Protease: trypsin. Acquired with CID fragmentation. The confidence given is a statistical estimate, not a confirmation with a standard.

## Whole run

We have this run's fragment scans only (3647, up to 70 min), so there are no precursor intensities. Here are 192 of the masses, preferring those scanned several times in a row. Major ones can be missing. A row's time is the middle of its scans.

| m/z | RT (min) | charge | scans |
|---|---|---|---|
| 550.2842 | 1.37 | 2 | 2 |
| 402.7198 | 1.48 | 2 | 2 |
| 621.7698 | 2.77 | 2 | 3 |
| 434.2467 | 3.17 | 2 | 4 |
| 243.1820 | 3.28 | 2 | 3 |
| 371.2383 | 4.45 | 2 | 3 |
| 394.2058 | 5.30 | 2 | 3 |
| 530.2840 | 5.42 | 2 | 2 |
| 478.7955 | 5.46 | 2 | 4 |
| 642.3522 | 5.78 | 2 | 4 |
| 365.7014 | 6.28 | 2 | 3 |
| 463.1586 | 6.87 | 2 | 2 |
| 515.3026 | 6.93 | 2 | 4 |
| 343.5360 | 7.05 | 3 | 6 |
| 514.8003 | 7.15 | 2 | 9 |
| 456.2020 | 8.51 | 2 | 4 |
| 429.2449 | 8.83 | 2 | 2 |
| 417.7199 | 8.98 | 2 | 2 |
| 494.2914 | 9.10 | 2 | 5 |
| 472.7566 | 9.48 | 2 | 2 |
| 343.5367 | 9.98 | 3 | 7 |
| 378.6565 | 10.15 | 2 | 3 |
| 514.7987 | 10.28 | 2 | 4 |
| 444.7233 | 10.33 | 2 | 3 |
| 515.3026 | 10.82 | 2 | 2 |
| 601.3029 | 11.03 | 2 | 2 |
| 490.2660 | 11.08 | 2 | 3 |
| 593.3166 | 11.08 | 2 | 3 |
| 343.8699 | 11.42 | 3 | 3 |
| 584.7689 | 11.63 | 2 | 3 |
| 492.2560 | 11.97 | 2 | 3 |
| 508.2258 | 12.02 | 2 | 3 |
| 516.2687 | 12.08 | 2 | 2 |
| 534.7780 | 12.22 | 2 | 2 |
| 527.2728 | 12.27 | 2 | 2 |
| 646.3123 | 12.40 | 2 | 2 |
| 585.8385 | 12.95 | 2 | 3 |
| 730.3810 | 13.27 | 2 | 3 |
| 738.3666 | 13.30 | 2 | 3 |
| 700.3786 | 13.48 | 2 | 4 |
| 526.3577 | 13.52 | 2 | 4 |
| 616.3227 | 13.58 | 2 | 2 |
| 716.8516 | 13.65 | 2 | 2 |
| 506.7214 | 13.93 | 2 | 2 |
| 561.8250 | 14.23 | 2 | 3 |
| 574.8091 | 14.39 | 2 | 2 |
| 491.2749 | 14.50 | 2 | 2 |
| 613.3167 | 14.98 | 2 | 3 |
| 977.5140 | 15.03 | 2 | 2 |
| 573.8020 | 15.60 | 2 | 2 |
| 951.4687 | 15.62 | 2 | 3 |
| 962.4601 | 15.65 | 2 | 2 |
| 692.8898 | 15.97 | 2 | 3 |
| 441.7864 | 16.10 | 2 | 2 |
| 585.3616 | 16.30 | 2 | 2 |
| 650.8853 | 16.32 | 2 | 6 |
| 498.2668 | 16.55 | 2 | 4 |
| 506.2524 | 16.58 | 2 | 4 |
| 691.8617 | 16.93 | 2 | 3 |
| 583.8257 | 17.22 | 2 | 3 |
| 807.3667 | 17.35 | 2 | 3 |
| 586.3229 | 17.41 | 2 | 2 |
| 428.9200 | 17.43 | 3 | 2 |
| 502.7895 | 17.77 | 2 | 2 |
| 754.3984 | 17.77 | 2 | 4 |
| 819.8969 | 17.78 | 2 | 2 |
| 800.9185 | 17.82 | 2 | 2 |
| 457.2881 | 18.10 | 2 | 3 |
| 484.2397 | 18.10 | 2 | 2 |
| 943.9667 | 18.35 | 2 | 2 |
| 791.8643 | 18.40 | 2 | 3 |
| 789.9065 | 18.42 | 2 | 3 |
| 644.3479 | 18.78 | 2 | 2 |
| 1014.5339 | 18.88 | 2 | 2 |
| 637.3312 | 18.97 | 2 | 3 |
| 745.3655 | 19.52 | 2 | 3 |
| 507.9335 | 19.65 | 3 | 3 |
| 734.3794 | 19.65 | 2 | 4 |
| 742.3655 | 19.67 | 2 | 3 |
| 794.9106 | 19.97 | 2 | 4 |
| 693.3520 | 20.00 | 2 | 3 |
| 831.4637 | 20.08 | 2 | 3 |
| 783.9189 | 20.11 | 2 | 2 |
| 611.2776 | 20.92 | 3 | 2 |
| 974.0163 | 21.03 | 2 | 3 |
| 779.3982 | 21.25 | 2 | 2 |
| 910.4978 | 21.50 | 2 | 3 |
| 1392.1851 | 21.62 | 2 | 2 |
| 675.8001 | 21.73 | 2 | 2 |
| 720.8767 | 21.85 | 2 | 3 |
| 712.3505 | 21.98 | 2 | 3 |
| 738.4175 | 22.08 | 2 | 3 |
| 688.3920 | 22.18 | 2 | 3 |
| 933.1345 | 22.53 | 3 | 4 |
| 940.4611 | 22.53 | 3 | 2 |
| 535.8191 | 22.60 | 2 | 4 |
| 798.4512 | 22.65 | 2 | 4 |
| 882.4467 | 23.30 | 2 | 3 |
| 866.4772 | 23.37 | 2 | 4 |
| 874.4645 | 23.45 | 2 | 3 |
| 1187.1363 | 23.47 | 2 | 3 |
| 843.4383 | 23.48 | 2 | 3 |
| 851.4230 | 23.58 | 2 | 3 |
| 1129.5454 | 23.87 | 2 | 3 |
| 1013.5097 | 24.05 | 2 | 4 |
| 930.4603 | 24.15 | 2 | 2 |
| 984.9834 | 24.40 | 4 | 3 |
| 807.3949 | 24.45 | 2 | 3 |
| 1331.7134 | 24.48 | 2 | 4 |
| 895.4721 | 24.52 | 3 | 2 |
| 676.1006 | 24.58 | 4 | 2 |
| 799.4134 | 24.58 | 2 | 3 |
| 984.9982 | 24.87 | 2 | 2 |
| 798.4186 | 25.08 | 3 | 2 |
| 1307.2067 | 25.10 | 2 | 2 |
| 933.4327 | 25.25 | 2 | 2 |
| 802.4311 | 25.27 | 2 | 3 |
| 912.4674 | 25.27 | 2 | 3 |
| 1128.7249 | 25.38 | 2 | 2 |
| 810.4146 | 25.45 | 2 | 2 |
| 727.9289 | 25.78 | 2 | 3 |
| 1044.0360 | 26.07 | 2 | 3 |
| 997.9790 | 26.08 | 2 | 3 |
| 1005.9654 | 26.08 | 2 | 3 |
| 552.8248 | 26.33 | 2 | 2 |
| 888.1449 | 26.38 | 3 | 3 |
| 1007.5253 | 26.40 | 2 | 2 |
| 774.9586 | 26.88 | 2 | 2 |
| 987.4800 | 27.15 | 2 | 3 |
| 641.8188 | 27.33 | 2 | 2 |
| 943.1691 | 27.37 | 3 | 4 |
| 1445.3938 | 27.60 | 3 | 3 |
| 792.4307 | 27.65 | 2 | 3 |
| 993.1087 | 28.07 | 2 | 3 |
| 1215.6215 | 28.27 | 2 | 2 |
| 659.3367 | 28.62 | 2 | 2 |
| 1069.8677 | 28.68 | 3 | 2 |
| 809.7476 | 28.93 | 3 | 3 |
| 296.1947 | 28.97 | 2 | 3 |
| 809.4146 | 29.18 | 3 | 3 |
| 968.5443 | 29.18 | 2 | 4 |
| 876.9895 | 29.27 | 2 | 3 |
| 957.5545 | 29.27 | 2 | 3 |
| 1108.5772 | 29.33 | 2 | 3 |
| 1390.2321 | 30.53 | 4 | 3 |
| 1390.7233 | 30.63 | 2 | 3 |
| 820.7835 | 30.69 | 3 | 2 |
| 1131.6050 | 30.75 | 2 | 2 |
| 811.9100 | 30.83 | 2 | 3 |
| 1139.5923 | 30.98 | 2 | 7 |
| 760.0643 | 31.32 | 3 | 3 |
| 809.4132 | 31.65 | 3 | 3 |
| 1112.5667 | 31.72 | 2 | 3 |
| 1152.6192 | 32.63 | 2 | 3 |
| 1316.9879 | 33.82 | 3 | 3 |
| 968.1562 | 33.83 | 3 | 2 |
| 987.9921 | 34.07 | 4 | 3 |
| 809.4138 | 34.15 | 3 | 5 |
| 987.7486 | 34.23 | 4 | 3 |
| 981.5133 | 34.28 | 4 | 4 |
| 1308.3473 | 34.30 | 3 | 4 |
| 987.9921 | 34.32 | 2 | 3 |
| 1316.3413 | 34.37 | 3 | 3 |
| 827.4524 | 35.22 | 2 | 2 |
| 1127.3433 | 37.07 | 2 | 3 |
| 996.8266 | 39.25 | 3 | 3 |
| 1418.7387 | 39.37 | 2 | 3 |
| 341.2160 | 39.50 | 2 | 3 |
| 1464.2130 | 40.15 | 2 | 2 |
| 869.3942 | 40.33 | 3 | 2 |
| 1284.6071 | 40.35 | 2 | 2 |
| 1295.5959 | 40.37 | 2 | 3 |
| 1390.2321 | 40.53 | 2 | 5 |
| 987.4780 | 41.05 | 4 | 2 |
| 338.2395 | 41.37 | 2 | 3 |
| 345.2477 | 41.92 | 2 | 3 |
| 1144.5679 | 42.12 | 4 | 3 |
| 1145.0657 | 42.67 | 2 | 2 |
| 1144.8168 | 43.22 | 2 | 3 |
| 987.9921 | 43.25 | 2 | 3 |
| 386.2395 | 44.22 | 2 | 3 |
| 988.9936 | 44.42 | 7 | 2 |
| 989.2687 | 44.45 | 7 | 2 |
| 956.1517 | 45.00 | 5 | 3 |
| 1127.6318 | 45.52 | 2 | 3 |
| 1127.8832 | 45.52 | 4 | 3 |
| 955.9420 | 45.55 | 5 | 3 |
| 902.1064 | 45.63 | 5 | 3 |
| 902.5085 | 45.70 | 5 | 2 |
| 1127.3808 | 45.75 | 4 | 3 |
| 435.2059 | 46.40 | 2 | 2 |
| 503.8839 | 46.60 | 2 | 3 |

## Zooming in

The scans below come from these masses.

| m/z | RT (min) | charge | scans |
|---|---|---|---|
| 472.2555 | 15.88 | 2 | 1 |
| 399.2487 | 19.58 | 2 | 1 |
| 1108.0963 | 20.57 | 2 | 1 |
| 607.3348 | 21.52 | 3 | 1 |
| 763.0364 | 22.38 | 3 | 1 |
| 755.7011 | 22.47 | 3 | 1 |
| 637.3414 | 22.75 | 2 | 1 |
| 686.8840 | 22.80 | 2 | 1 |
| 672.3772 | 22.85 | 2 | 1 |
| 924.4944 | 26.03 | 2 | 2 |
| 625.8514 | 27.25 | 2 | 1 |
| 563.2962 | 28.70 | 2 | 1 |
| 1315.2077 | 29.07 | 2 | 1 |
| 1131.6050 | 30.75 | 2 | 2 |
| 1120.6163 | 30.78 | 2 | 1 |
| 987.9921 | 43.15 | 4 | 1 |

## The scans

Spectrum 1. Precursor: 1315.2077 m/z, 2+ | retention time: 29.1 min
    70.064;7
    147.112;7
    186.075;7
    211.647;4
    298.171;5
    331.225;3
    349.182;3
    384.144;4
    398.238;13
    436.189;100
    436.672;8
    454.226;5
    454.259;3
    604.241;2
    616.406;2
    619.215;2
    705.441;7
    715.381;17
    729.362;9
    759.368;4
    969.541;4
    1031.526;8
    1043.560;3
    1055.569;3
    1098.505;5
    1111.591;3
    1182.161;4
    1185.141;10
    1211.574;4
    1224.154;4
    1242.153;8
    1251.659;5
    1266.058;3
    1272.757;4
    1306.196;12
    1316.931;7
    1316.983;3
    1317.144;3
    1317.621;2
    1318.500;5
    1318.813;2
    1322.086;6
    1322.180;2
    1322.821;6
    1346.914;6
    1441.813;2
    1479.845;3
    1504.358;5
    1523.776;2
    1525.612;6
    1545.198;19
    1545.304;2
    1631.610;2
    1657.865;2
Interpretation: FLPISSSSAADIPVHIQIDAITALK + a sodium ion in place of a proton (+21.982 Da) (site open)
Match confidence: low
Annotated peaks: 147.112 y1, 616.406 y6, 1185.141 y23 2+, 1098.505 b11, 1211.574 b12, 1657.865 b16, 1242.153 b24 2+, 1306.196 precursor-H2O 2+, 70.064 P immonium

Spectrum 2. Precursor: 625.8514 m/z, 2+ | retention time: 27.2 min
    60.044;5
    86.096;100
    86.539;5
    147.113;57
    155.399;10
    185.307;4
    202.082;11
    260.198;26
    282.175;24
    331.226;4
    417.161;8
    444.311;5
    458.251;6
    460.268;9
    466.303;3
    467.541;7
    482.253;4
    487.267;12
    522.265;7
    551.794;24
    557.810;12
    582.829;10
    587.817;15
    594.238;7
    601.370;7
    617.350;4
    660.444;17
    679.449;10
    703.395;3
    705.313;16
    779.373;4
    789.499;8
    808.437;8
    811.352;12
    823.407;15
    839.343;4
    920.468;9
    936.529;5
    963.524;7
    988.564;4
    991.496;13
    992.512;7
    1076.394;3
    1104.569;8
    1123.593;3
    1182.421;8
Interpretation: SNIEEVLLALK and a sodium ion in place of a proton (+21.982 Da), position not fixed by the fragments
Match confidence: high
Annotated peaks: 147.113 y1, 260.198 y2, 331.226 y3, 444.311 y4, 936.529 y8, 202.082 b2, 920.468 b8, 991.496 b9, 1104.569 b10, 460.268 y8-NH3 2+, 60.044 a1, 617.350 precursor-NH3 2+, 86.096 L/I immonium

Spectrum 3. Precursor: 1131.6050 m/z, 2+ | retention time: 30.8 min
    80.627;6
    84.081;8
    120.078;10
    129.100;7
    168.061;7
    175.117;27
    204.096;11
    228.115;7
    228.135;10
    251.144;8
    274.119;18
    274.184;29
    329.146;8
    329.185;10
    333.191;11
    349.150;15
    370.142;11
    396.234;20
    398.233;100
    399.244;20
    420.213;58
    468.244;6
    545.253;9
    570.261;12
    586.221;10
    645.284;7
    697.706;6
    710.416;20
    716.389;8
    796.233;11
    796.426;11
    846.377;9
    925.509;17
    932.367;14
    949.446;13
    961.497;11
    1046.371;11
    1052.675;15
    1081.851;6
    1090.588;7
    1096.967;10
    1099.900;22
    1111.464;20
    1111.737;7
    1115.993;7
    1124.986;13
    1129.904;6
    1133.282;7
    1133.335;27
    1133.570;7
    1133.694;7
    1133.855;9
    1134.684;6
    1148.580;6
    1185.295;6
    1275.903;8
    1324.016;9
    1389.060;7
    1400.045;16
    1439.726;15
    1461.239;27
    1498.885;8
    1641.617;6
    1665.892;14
Interpretation: TVQGYLIQILADQSLPPEVR, carrying a sodium ion in place of a proton (+21.982 Da) at an undetermined site
Match confidence: low
Annotated peaks: 175.117 y1, 274.184 y2, 710.416 y6, 925.509 y8, 1133.570 y10, 329.185 b3, 1665.892 b15

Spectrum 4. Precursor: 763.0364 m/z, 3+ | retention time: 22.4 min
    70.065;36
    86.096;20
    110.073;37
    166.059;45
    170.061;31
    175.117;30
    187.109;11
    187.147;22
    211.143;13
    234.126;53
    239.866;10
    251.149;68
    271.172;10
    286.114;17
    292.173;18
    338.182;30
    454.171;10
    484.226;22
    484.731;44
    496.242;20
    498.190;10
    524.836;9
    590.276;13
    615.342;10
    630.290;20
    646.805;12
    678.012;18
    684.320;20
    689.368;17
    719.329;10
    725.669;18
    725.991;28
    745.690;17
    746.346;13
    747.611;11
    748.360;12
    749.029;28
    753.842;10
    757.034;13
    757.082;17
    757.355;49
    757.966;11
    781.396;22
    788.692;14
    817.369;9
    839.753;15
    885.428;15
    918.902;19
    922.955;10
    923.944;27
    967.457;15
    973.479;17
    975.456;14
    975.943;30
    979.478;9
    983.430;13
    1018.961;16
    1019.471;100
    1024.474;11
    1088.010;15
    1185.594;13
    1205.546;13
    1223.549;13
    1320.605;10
Interpretation: IHSIEAAEYNGIWPTSSFSR with a sodium ion in place of a proton (+21.982 Da) (unlocalised)
Match confidence: very low
Annotated peaks: 175.117 y1, 496.242 y4, 684.320 y6, 781.396 y7, 967.457 y8, 484.226 y8 2+, 918.902 y16 2+, 975.456 y17 2+, 1018.961 y18 2+, 251.149 b2, 338.182 b3, 1320.605 b12, 753.842 b13 2+, 757.034 precursor-H2O 3+, 757.355 precursor-NH3 3+, 70.065 P immonium, 86.096 L/I immonium, 110.073 H immonium

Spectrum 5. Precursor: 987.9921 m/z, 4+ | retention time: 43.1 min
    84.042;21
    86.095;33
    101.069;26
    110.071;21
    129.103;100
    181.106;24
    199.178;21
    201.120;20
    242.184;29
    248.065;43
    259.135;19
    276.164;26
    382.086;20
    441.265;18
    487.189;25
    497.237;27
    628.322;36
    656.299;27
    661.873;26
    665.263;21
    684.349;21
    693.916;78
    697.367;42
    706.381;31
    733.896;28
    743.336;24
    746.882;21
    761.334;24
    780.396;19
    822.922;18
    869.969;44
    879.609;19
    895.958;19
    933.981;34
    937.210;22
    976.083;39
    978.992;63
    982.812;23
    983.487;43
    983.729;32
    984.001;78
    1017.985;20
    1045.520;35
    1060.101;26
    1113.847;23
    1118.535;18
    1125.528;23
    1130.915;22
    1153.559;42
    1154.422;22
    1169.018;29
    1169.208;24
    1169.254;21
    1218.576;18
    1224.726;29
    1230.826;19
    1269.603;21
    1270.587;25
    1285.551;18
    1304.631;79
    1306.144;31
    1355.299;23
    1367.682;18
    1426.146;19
Interpretation: no reliable match

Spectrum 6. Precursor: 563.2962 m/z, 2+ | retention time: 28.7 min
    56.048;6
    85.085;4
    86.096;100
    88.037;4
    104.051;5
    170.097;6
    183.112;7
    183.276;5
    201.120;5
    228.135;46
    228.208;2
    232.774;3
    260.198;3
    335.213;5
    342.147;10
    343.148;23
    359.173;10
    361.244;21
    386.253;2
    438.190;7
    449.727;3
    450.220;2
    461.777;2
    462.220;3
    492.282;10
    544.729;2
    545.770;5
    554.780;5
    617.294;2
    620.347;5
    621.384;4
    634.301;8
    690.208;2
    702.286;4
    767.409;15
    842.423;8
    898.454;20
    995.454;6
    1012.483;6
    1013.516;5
Interpretation: LNMFQMTIK
Match confidence: very high
Annotated peaks: 260.198 y2, 361.244 y3, 492.282 y4, 620.347 y5, 767.409 y6, 898.454 y7, 449.727 y7 2+, 1012.483 y8, 228.135 b2, 359.173 b3, 634.301 b5, 995.454 y8-NH3, 342.147 b3-NH3, 554.780 precursor-NH3 2+, 86.096 L/I immonium, 104.051 M immonium

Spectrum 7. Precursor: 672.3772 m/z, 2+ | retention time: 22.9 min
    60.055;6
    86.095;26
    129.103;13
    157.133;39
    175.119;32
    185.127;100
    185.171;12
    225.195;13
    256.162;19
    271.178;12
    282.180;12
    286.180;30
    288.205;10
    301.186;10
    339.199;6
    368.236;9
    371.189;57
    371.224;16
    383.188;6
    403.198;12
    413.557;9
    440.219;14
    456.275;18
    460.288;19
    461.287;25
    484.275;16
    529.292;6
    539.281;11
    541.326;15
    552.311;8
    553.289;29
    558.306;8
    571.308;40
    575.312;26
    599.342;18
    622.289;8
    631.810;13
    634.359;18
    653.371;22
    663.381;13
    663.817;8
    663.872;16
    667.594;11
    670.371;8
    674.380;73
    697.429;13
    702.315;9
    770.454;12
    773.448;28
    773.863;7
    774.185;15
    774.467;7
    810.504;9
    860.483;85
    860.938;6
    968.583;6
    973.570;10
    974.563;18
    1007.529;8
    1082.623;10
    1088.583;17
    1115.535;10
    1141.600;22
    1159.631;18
Interpretation: ALADLSVVDTAIR
Match confidence: very high
Annotated peaks: 175.119 y1, 288.205 y2, 460.288 y4, 575.312 y5, 674.380 y6, 773.448 y7, 860.483 y8, 973.570 y9, 1088.583 y10, 1159.631 y11, 185.127 b2, 256.162 b3, 371.189 b4, 484.275 b5, 571.308 b6, 670.371 b7, 271.178 y2-NH3, 1141.600 y11-H2O, 553.289 b6-H2O, 157.133 a2, 663.381 precursor-H2O 2+, 663.872 precursor-NH3 2+, 86.095 L/I immonium

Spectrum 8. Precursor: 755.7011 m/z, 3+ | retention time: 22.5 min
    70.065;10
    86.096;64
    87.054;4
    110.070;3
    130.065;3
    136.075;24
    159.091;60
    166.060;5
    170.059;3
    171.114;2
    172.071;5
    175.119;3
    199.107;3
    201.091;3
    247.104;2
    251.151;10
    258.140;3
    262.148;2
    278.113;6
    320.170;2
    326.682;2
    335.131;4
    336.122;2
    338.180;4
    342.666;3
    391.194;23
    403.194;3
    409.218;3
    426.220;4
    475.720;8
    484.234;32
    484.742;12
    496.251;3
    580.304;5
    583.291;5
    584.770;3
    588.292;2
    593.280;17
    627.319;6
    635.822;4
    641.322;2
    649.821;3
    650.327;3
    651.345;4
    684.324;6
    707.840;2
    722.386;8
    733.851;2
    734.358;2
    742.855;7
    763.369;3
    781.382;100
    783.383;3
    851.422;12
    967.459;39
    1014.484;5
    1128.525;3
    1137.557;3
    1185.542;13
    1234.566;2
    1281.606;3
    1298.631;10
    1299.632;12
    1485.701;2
Interpretation: IHSIEAAEYNGIWPTSSFSR
Match confidence: very high
Annotated peaks: 175.119 y1, 262.148 y2, 409.218 y3, 496.251 y4, 583.291 y5, 684.324 y6, 342.666 y6 2+, 781.382 y7, 391.194 y7 2+, 967.459 y8, 484.234 y8 2+, 1137.557 y10, 707.840 y12 2+, 251.151 b2, 338.180 b3, 580.304 b5, 651.345 b6, 722.386 b7, 851.422 b8, 426.220 b8 2+, 1014.484 b9, 1128.525 b10, 1185.542 b11, 593.280 b11 2+, 1298.631 b12, 649.821 b12 2+, 742.855 b13 2+, 763.369 y7-H2O, 475.720 y8-NH3 2+, 1234.566 y11-NH3, 320.170 b3-H2O, 584.770 b11-NH3 2+, 1281.606 b12-NH3, 733.851 b13-H2O 2+, 734.358 b13-NH3 2+, 171.114 int. GI, 172.071 int. NG, 199.107 int. PT, 278.113 int. YN, 70.065 P immonium, 86.096 L/I immonium, 87.054 N immonium, 110.070 H immonium, 136.075 Y immonium, 159.091 W immonium, 650.327 b12 2+ isotope, 1299.632 b12 isotope

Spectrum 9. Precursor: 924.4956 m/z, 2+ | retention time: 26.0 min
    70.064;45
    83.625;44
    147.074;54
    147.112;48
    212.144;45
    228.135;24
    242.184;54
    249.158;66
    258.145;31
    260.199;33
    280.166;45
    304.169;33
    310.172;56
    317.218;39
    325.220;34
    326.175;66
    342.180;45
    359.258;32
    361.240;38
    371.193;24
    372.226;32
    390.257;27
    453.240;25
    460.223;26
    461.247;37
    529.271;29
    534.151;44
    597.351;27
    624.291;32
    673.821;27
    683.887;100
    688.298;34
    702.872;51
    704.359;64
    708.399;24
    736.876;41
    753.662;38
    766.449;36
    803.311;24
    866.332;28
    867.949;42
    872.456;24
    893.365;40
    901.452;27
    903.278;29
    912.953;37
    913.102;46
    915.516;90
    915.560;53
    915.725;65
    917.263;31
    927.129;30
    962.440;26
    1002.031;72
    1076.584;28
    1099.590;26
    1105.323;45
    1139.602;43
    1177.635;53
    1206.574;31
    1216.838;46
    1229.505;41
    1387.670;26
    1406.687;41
Interpretation: no confident match

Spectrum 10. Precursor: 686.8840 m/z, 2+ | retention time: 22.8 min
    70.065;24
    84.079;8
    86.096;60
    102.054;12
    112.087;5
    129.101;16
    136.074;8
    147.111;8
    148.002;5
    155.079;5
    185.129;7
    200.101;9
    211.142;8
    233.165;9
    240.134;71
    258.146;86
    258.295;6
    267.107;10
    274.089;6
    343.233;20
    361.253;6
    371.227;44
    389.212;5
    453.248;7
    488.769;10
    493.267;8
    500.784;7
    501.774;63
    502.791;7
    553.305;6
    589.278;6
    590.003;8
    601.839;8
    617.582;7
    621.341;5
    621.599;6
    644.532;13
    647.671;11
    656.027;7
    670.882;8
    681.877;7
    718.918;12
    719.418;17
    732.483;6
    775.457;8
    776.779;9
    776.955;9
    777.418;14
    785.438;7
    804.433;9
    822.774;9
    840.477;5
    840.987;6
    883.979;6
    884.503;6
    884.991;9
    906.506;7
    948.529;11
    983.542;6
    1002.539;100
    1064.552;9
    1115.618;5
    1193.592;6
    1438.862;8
Interpretation: GSLIPTMAVSQLR
Match confidence: low
Annotated peaks: 804.433 y7, 453.248 y8 2+, 1002.539 y9, 501.774 y9 2+, 1115.618 y10, 258.146 b3, 371.227 b4, 493.267 y9-NH3 2+, 240.134 b3-H2O, 343.233 a4, 211.142 int. IP, 70.065 P immonium, 86.096 L/I immonium, 112.087 R-NH3 immonium

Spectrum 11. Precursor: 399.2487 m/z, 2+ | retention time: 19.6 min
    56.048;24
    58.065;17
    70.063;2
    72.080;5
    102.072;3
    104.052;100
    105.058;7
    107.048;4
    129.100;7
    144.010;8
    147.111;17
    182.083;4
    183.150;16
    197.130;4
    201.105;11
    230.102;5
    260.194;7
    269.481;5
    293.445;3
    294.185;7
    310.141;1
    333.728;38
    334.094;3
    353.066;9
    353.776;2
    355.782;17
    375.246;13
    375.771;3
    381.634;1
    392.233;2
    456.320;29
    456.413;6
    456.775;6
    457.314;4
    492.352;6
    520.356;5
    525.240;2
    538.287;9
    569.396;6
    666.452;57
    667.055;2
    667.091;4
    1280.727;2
Interpretation: MPIPVIK
Match confidence: very high
Annotated peaks: 147.111 y1, 260.194 y2, 456.320 y4, 569.396 y5, 666.452 y6, 333.728 y6 2+, 129.100 y1-H2O, 201.105 a2, 70.063 P immonium, 72.080 V immonium, 104.052 M immonium

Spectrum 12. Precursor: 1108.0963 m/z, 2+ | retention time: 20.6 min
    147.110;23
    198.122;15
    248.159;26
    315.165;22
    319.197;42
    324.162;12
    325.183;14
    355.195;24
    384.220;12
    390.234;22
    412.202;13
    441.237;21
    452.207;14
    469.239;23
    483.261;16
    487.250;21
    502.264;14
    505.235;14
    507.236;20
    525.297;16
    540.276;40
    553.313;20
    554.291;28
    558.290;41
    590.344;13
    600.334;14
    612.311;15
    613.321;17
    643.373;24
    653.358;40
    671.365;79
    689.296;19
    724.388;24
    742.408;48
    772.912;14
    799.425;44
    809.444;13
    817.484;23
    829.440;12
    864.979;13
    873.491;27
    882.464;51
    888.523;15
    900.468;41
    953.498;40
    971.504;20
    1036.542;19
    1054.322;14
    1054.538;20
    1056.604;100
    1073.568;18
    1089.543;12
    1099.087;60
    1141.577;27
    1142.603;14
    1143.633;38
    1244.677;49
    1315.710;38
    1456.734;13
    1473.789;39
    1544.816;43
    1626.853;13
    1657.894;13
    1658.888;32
Interpretation: GAATSVAIAGTATSPAAGAVSLAATK
Match confidence: very high
Annotated peaks: 147.110 y1, 248.159 y2, 319.197 y3, 390.234 y4, 590.344 y6, 817.484 y9, 888.523 y10, 1056.604 y12, 1143.633 y13, 1244.677 y14, 1315.710 y15, 1473.789 y17, 1544.816 y18, 772.912 y18 2+, 1657.894 y19, 864.979 y20 2+, 487.250 b6, 558.290 b7, 671.365 b8, 742.408 b9, 799.425 b10, 900.468 b11, 971.504 b12, 469.239 b6-H2O, 540.276 b7-H2O, 653.358 b8-H2O, 724.388 b9-H2O, 882.464 b11-H2O, 953.498 b12-H2O, 1054.538 b13-H2O, 1141.577 b14-H2O, 643.373 a8, 1099.087 precursor-H2O 2+, 315.165 int. GAVS

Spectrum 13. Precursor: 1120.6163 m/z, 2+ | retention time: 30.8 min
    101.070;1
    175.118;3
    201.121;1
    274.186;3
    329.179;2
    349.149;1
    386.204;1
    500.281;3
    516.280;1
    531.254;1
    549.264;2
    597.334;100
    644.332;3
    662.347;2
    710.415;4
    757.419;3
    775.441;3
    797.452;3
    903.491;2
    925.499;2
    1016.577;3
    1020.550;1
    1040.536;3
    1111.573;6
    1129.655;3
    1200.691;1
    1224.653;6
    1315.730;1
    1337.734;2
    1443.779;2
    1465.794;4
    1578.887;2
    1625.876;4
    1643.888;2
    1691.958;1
Interpretation: TVQGYLIQILADQSLPPEVR
Match confidence: very high
Annotated peaks: 175.118 y1, 274.186 y2, 500.281 y4, 597.334 y5, 710.415 y6, 797.452 y7, 925.499 y8, 1040.536 y9, 1111.573 y10, 1224.653 y11, 1337.734 y12, 1465.794 y13, 1578.887 y14, 1691.958 y15, 1020.550 y18 2+, 201.121 b2, 329.179 b3, 386.204 b4, 549.264 b5, 662.347 b6, 775.441 b7, 903.491 b8, 1016.577 b9, 1129.655 b10, 1200.691 b11, 1315.730 b12, 1443.779 b13, 1643.888 b15, 531.254 b5-H2O, 644.332 b6-H2O, 757.419 b7-H2O, 1625.876 b15-H2O, 349.149 int. QGY, 101.070 Q immonium

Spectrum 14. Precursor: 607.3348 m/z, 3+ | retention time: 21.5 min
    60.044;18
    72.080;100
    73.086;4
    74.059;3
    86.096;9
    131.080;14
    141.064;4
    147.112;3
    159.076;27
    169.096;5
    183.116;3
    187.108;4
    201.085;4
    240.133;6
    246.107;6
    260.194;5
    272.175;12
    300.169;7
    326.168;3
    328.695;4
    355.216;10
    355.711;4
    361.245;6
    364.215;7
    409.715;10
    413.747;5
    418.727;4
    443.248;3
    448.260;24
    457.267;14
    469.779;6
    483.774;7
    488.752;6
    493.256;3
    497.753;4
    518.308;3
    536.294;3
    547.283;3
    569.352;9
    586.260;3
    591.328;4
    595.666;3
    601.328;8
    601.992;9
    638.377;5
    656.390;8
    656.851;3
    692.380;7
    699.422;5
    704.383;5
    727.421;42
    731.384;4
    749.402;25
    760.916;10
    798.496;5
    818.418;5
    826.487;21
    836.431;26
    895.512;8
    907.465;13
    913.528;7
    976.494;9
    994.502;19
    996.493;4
Interpretation: RWLLSAVSASGTTETLK
Match confidence: very high
Annotated peaks: 147.112 y1, 74.059 y1 2+, 260.194 y2, 361.245 y3, 591.328 y5, 692.380 y6, 749.402 y7, 836.431 y8, 418.727 y8 2+, 907.465 y9, 994.502 y10, 497.753 y10 2+, 547.283 y11 2+, 569.352 b4, 656.390 b5, 328.695 b5 2+, 727.421 b6, 364.215 b6 2+, 826.487 b7, 413.747 b7 2+, 913.528 b8, 457.267 b8 2+, 536.294 b10 2+, 731.384 y7-H2O, 818.418 y8-H2O, 409.715 y8-H2O 2+, 976.494 y10-H2O, 488.752 y10-H2O 2+, 638.377 b5-H2O, 355.216 b6-H2O 2+, 895.512 b8-H2O, 448.260 b8-H2O 2+, 483.774 b9-H2O 2+, 656.851 b13-H2O 2+, 699.422 a6, 798.496 a7, 601.328 precursor-H2O 3+, 131.080 int. SA-CO, 141.064 int. SA-H2O, 159.076 int. SA, 169.096 int. VS-H2O, 187.108 int. VS, 246.107 int. SAS, 272.175 int. WL-CO, 300.169 int. WL, 60.044 S immonium, 72.080 V immonium, 86.096 L/I immonium

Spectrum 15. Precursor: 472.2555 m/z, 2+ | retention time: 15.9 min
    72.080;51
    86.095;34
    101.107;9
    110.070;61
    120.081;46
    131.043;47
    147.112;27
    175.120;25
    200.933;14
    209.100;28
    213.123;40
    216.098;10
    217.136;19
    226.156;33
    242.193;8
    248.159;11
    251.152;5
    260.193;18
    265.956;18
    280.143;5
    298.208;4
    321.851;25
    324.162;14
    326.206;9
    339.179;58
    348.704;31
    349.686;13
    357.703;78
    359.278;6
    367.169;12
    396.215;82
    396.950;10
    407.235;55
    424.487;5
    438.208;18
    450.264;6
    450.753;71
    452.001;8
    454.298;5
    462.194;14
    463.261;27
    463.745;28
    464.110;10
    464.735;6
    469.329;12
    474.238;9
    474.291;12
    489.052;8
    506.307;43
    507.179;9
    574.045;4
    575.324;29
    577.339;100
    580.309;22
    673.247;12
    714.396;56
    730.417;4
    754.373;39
Interpretation: [Carbamyl]-SVHAAFIR
Match confidence: high
Annotated peaks: 175.120 y1, 506.307 y4, 577.339 y5, 714.396 y6, 357.703 y6 2+, 407.235 y7 2+, 131.043 b1, 367.169 b3, 438.208 b4, 339.179 a3, 463.261 precursor-H2O 2+, 463.745 precursor-NH3 2+, 209.100 int. HA, 72.080 V immonium, 86.095 L/I immonium, 110.070 H immonium, 120.081 F immonium

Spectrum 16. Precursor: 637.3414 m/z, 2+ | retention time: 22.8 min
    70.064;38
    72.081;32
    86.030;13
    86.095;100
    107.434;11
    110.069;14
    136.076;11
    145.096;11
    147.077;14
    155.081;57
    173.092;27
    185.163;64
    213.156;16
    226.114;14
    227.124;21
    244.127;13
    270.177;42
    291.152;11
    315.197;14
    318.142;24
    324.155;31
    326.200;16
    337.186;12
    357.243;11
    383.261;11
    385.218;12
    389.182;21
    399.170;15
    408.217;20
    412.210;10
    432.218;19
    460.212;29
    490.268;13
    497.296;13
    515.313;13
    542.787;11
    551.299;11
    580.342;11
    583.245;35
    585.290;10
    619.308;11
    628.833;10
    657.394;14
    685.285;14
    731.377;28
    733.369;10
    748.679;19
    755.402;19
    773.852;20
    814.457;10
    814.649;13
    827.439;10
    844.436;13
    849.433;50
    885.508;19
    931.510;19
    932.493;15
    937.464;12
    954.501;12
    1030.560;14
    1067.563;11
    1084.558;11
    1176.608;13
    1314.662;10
Interpretation: ATAVSLLEWQR
Match confidence: high
Annotated peaks: 731.377 y5, 1030.560 y8, 551.299 y9 2+, 173.092 b2, 244.127 b3, 827.439 y6-NH3, 1084.558 y9-NH3, 542.787 y9-NH3 2+, 155.081 b2-H2O, 226.114 b3-H2O, 412.210 b5-H2O, 145.096 a2, 628.833 precursor-NH3 2+, 72.081 V immonium, 86.095 L/I immonium

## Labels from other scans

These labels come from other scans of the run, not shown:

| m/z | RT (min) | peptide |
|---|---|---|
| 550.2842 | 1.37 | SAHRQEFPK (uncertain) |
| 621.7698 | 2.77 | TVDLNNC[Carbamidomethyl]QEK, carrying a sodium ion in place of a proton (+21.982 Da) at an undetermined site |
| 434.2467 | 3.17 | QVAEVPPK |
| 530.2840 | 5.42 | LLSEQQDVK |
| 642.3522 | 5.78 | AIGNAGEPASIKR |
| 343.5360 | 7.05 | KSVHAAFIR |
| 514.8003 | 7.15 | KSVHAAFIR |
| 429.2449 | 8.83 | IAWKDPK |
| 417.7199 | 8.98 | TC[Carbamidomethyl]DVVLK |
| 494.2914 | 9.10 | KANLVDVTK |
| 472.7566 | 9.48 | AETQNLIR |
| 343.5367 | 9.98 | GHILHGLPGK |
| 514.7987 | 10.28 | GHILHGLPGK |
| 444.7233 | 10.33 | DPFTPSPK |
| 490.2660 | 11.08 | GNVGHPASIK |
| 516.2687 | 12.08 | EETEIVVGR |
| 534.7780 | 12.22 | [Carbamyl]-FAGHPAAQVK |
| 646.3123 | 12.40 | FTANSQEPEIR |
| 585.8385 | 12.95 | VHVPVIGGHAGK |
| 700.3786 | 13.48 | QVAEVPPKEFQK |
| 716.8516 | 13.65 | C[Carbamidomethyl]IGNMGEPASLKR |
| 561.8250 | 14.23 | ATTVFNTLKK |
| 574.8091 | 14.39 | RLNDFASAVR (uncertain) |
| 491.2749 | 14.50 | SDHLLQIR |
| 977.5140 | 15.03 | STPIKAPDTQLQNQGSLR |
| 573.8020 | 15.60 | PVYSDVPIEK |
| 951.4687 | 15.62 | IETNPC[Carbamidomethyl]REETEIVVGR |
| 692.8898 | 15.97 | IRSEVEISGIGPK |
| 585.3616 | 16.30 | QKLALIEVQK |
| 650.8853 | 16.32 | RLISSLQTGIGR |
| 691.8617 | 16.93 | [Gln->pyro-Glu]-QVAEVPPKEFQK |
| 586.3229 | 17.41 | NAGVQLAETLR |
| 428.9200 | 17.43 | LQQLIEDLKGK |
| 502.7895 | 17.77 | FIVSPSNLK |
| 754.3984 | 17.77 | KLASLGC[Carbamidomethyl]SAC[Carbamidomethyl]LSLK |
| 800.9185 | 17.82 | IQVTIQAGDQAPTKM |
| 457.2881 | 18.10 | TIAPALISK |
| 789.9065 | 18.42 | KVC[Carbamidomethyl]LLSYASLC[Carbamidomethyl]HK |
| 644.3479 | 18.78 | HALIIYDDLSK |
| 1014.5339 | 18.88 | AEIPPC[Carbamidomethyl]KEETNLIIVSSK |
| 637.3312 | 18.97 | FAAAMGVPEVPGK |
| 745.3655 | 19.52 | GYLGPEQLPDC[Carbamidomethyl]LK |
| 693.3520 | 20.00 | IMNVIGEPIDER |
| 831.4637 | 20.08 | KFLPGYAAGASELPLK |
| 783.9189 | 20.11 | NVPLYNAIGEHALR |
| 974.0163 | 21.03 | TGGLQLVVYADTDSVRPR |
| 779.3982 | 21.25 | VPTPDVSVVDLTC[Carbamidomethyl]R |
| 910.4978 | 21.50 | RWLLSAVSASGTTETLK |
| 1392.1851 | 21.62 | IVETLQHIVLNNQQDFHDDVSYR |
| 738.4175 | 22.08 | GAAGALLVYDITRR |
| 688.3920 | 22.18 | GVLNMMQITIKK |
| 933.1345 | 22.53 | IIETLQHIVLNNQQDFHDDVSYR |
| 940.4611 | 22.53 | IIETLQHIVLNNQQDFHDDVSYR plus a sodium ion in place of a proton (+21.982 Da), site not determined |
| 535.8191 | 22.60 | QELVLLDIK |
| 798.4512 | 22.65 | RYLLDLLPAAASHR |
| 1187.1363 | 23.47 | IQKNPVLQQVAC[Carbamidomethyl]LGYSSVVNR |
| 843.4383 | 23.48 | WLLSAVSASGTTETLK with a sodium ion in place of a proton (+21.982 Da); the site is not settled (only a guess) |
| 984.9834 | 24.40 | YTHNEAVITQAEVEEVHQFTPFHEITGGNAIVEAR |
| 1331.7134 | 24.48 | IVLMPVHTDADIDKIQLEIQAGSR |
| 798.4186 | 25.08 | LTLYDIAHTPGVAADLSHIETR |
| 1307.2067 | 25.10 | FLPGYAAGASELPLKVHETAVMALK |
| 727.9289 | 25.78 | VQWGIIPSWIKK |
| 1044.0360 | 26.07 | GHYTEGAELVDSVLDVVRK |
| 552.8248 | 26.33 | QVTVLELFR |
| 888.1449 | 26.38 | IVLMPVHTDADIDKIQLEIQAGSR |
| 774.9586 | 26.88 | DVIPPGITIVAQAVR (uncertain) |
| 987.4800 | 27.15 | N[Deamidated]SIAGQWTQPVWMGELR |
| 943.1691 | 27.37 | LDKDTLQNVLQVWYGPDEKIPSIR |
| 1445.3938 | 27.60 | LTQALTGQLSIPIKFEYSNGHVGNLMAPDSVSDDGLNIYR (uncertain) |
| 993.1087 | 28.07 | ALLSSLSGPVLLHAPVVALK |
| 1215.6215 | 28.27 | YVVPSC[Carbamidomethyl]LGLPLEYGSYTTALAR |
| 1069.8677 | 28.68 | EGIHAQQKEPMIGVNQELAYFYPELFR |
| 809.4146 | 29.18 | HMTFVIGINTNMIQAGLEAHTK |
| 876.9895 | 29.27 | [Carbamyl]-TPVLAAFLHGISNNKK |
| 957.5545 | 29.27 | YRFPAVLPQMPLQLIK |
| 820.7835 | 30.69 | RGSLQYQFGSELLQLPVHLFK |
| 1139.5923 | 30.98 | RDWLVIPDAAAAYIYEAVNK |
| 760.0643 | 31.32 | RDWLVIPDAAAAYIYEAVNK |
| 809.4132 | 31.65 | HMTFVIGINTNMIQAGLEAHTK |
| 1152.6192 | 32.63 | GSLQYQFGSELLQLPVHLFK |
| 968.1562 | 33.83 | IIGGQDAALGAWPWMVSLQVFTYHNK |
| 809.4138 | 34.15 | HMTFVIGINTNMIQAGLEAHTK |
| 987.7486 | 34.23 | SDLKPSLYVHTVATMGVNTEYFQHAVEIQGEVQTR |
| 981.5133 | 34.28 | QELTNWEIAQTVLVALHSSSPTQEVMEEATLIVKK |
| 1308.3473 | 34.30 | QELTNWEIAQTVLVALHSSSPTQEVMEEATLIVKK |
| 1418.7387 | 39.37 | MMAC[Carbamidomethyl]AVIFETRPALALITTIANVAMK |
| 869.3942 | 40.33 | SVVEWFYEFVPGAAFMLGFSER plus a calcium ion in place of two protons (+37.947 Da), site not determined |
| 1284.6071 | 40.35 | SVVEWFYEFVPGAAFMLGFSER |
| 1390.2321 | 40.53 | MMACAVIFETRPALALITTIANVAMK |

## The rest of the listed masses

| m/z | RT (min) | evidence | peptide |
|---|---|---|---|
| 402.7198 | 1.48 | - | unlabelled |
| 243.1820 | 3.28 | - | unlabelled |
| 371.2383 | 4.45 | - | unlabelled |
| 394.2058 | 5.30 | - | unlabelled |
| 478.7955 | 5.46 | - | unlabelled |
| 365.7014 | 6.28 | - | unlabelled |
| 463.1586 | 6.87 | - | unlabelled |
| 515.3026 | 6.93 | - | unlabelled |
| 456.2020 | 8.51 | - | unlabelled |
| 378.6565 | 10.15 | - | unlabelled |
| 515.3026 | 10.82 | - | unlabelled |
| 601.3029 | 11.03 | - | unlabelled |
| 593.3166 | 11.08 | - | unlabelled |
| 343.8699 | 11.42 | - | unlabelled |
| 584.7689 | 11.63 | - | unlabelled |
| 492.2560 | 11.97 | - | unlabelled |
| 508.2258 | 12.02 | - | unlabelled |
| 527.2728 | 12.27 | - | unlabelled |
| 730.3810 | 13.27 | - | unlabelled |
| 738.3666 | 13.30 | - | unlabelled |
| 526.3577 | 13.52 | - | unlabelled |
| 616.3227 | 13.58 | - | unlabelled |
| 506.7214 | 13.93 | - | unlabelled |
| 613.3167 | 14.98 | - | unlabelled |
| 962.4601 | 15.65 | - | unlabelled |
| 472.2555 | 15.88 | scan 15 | [Carbamyl]-SVHAAFIR |
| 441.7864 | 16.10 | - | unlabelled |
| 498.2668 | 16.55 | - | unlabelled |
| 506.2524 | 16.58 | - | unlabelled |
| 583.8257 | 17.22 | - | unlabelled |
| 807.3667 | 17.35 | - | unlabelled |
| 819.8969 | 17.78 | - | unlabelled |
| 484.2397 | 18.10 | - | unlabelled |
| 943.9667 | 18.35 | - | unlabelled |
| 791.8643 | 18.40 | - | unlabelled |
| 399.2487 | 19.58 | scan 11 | MPIPVIK |
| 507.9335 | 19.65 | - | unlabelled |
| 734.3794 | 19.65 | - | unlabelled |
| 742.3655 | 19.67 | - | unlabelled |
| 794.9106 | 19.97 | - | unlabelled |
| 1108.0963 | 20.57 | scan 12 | GAATSVAIAGTATSPAAGAVSLAATK |
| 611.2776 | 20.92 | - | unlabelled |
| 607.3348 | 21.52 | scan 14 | RWLLSAVSASGTTETLK |
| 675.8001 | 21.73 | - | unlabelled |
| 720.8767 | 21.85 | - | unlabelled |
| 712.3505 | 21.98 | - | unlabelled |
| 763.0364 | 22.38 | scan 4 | IHSIEAAEYNGIWPTSSFSR + a sodium ion in place of a proton (+21.982 Da) (site open) (only a guess) |
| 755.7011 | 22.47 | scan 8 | IHSIEAAEYNGIWPTSSFSR |
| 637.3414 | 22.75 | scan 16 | ATAVSLLEWQR |
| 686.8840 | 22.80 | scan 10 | GSLIPTMAVSQLR (uncertain) |
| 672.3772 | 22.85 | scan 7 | ALADLSVVDTAIR |
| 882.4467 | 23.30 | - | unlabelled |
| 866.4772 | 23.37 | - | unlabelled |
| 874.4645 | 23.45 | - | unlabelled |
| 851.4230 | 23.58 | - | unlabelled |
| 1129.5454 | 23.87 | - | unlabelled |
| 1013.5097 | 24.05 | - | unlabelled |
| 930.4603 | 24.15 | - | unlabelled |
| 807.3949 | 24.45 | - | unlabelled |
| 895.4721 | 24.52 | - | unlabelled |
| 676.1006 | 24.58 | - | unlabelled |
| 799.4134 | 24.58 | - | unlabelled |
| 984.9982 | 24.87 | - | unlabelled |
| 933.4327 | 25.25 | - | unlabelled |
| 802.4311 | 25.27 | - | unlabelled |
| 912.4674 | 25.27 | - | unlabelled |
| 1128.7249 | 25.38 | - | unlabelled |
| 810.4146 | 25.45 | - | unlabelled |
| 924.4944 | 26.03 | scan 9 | unlabelled |
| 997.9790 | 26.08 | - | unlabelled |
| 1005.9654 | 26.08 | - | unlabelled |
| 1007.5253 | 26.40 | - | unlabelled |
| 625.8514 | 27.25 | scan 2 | SNIEEVLLALK with a sodium ion in place of a proton (+21.982 Da); the site is not settled |
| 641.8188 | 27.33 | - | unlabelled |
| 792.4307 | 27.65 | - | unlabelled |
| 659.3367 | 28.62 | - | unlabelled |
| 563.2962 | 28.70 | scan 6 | LNMFQMTIK |
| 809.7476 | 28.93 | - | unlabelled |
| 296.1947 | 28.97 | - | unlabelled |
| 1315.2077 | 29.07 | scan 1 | FLPISSSSAADIPVHIQIDAITALK with a sodium ion in place of a proton (+21.982 Da); the site is not settled (only a guess) |
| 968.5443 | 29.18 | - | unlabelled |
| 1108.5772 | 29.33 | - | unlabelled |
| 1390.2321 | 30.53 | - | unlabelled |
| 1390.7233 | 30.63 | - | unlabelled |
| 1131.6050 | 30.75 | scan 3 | TVQGYLIQILADQSLPPEVR plus a sodium ion in place of a proton (+21.982 Da), site not determined (only a guess) |
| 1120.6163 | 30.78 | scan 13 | TVQGYLIQILADQSLPPEVR |
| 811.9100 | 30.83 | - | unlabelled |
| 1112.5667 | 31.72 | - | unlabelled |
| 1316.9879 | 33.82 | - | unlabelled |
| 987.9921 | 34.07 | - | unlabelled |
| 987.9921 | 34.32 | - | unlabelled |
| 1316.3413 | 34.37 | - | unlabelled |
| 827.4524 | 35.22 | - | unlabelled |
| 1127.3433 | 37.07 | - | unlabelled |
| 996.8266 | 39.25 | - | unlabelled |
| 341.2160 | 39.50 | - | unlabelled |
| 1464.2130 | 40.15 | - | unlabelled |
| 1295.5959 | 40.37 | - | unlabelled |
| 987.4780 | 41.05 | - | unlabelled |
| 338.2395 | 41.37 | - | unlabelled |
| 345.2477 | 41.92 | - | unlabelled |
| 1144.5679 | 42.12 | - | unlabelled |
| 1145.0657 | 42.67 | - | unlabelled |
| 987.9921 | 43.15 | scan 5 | unlabelled |
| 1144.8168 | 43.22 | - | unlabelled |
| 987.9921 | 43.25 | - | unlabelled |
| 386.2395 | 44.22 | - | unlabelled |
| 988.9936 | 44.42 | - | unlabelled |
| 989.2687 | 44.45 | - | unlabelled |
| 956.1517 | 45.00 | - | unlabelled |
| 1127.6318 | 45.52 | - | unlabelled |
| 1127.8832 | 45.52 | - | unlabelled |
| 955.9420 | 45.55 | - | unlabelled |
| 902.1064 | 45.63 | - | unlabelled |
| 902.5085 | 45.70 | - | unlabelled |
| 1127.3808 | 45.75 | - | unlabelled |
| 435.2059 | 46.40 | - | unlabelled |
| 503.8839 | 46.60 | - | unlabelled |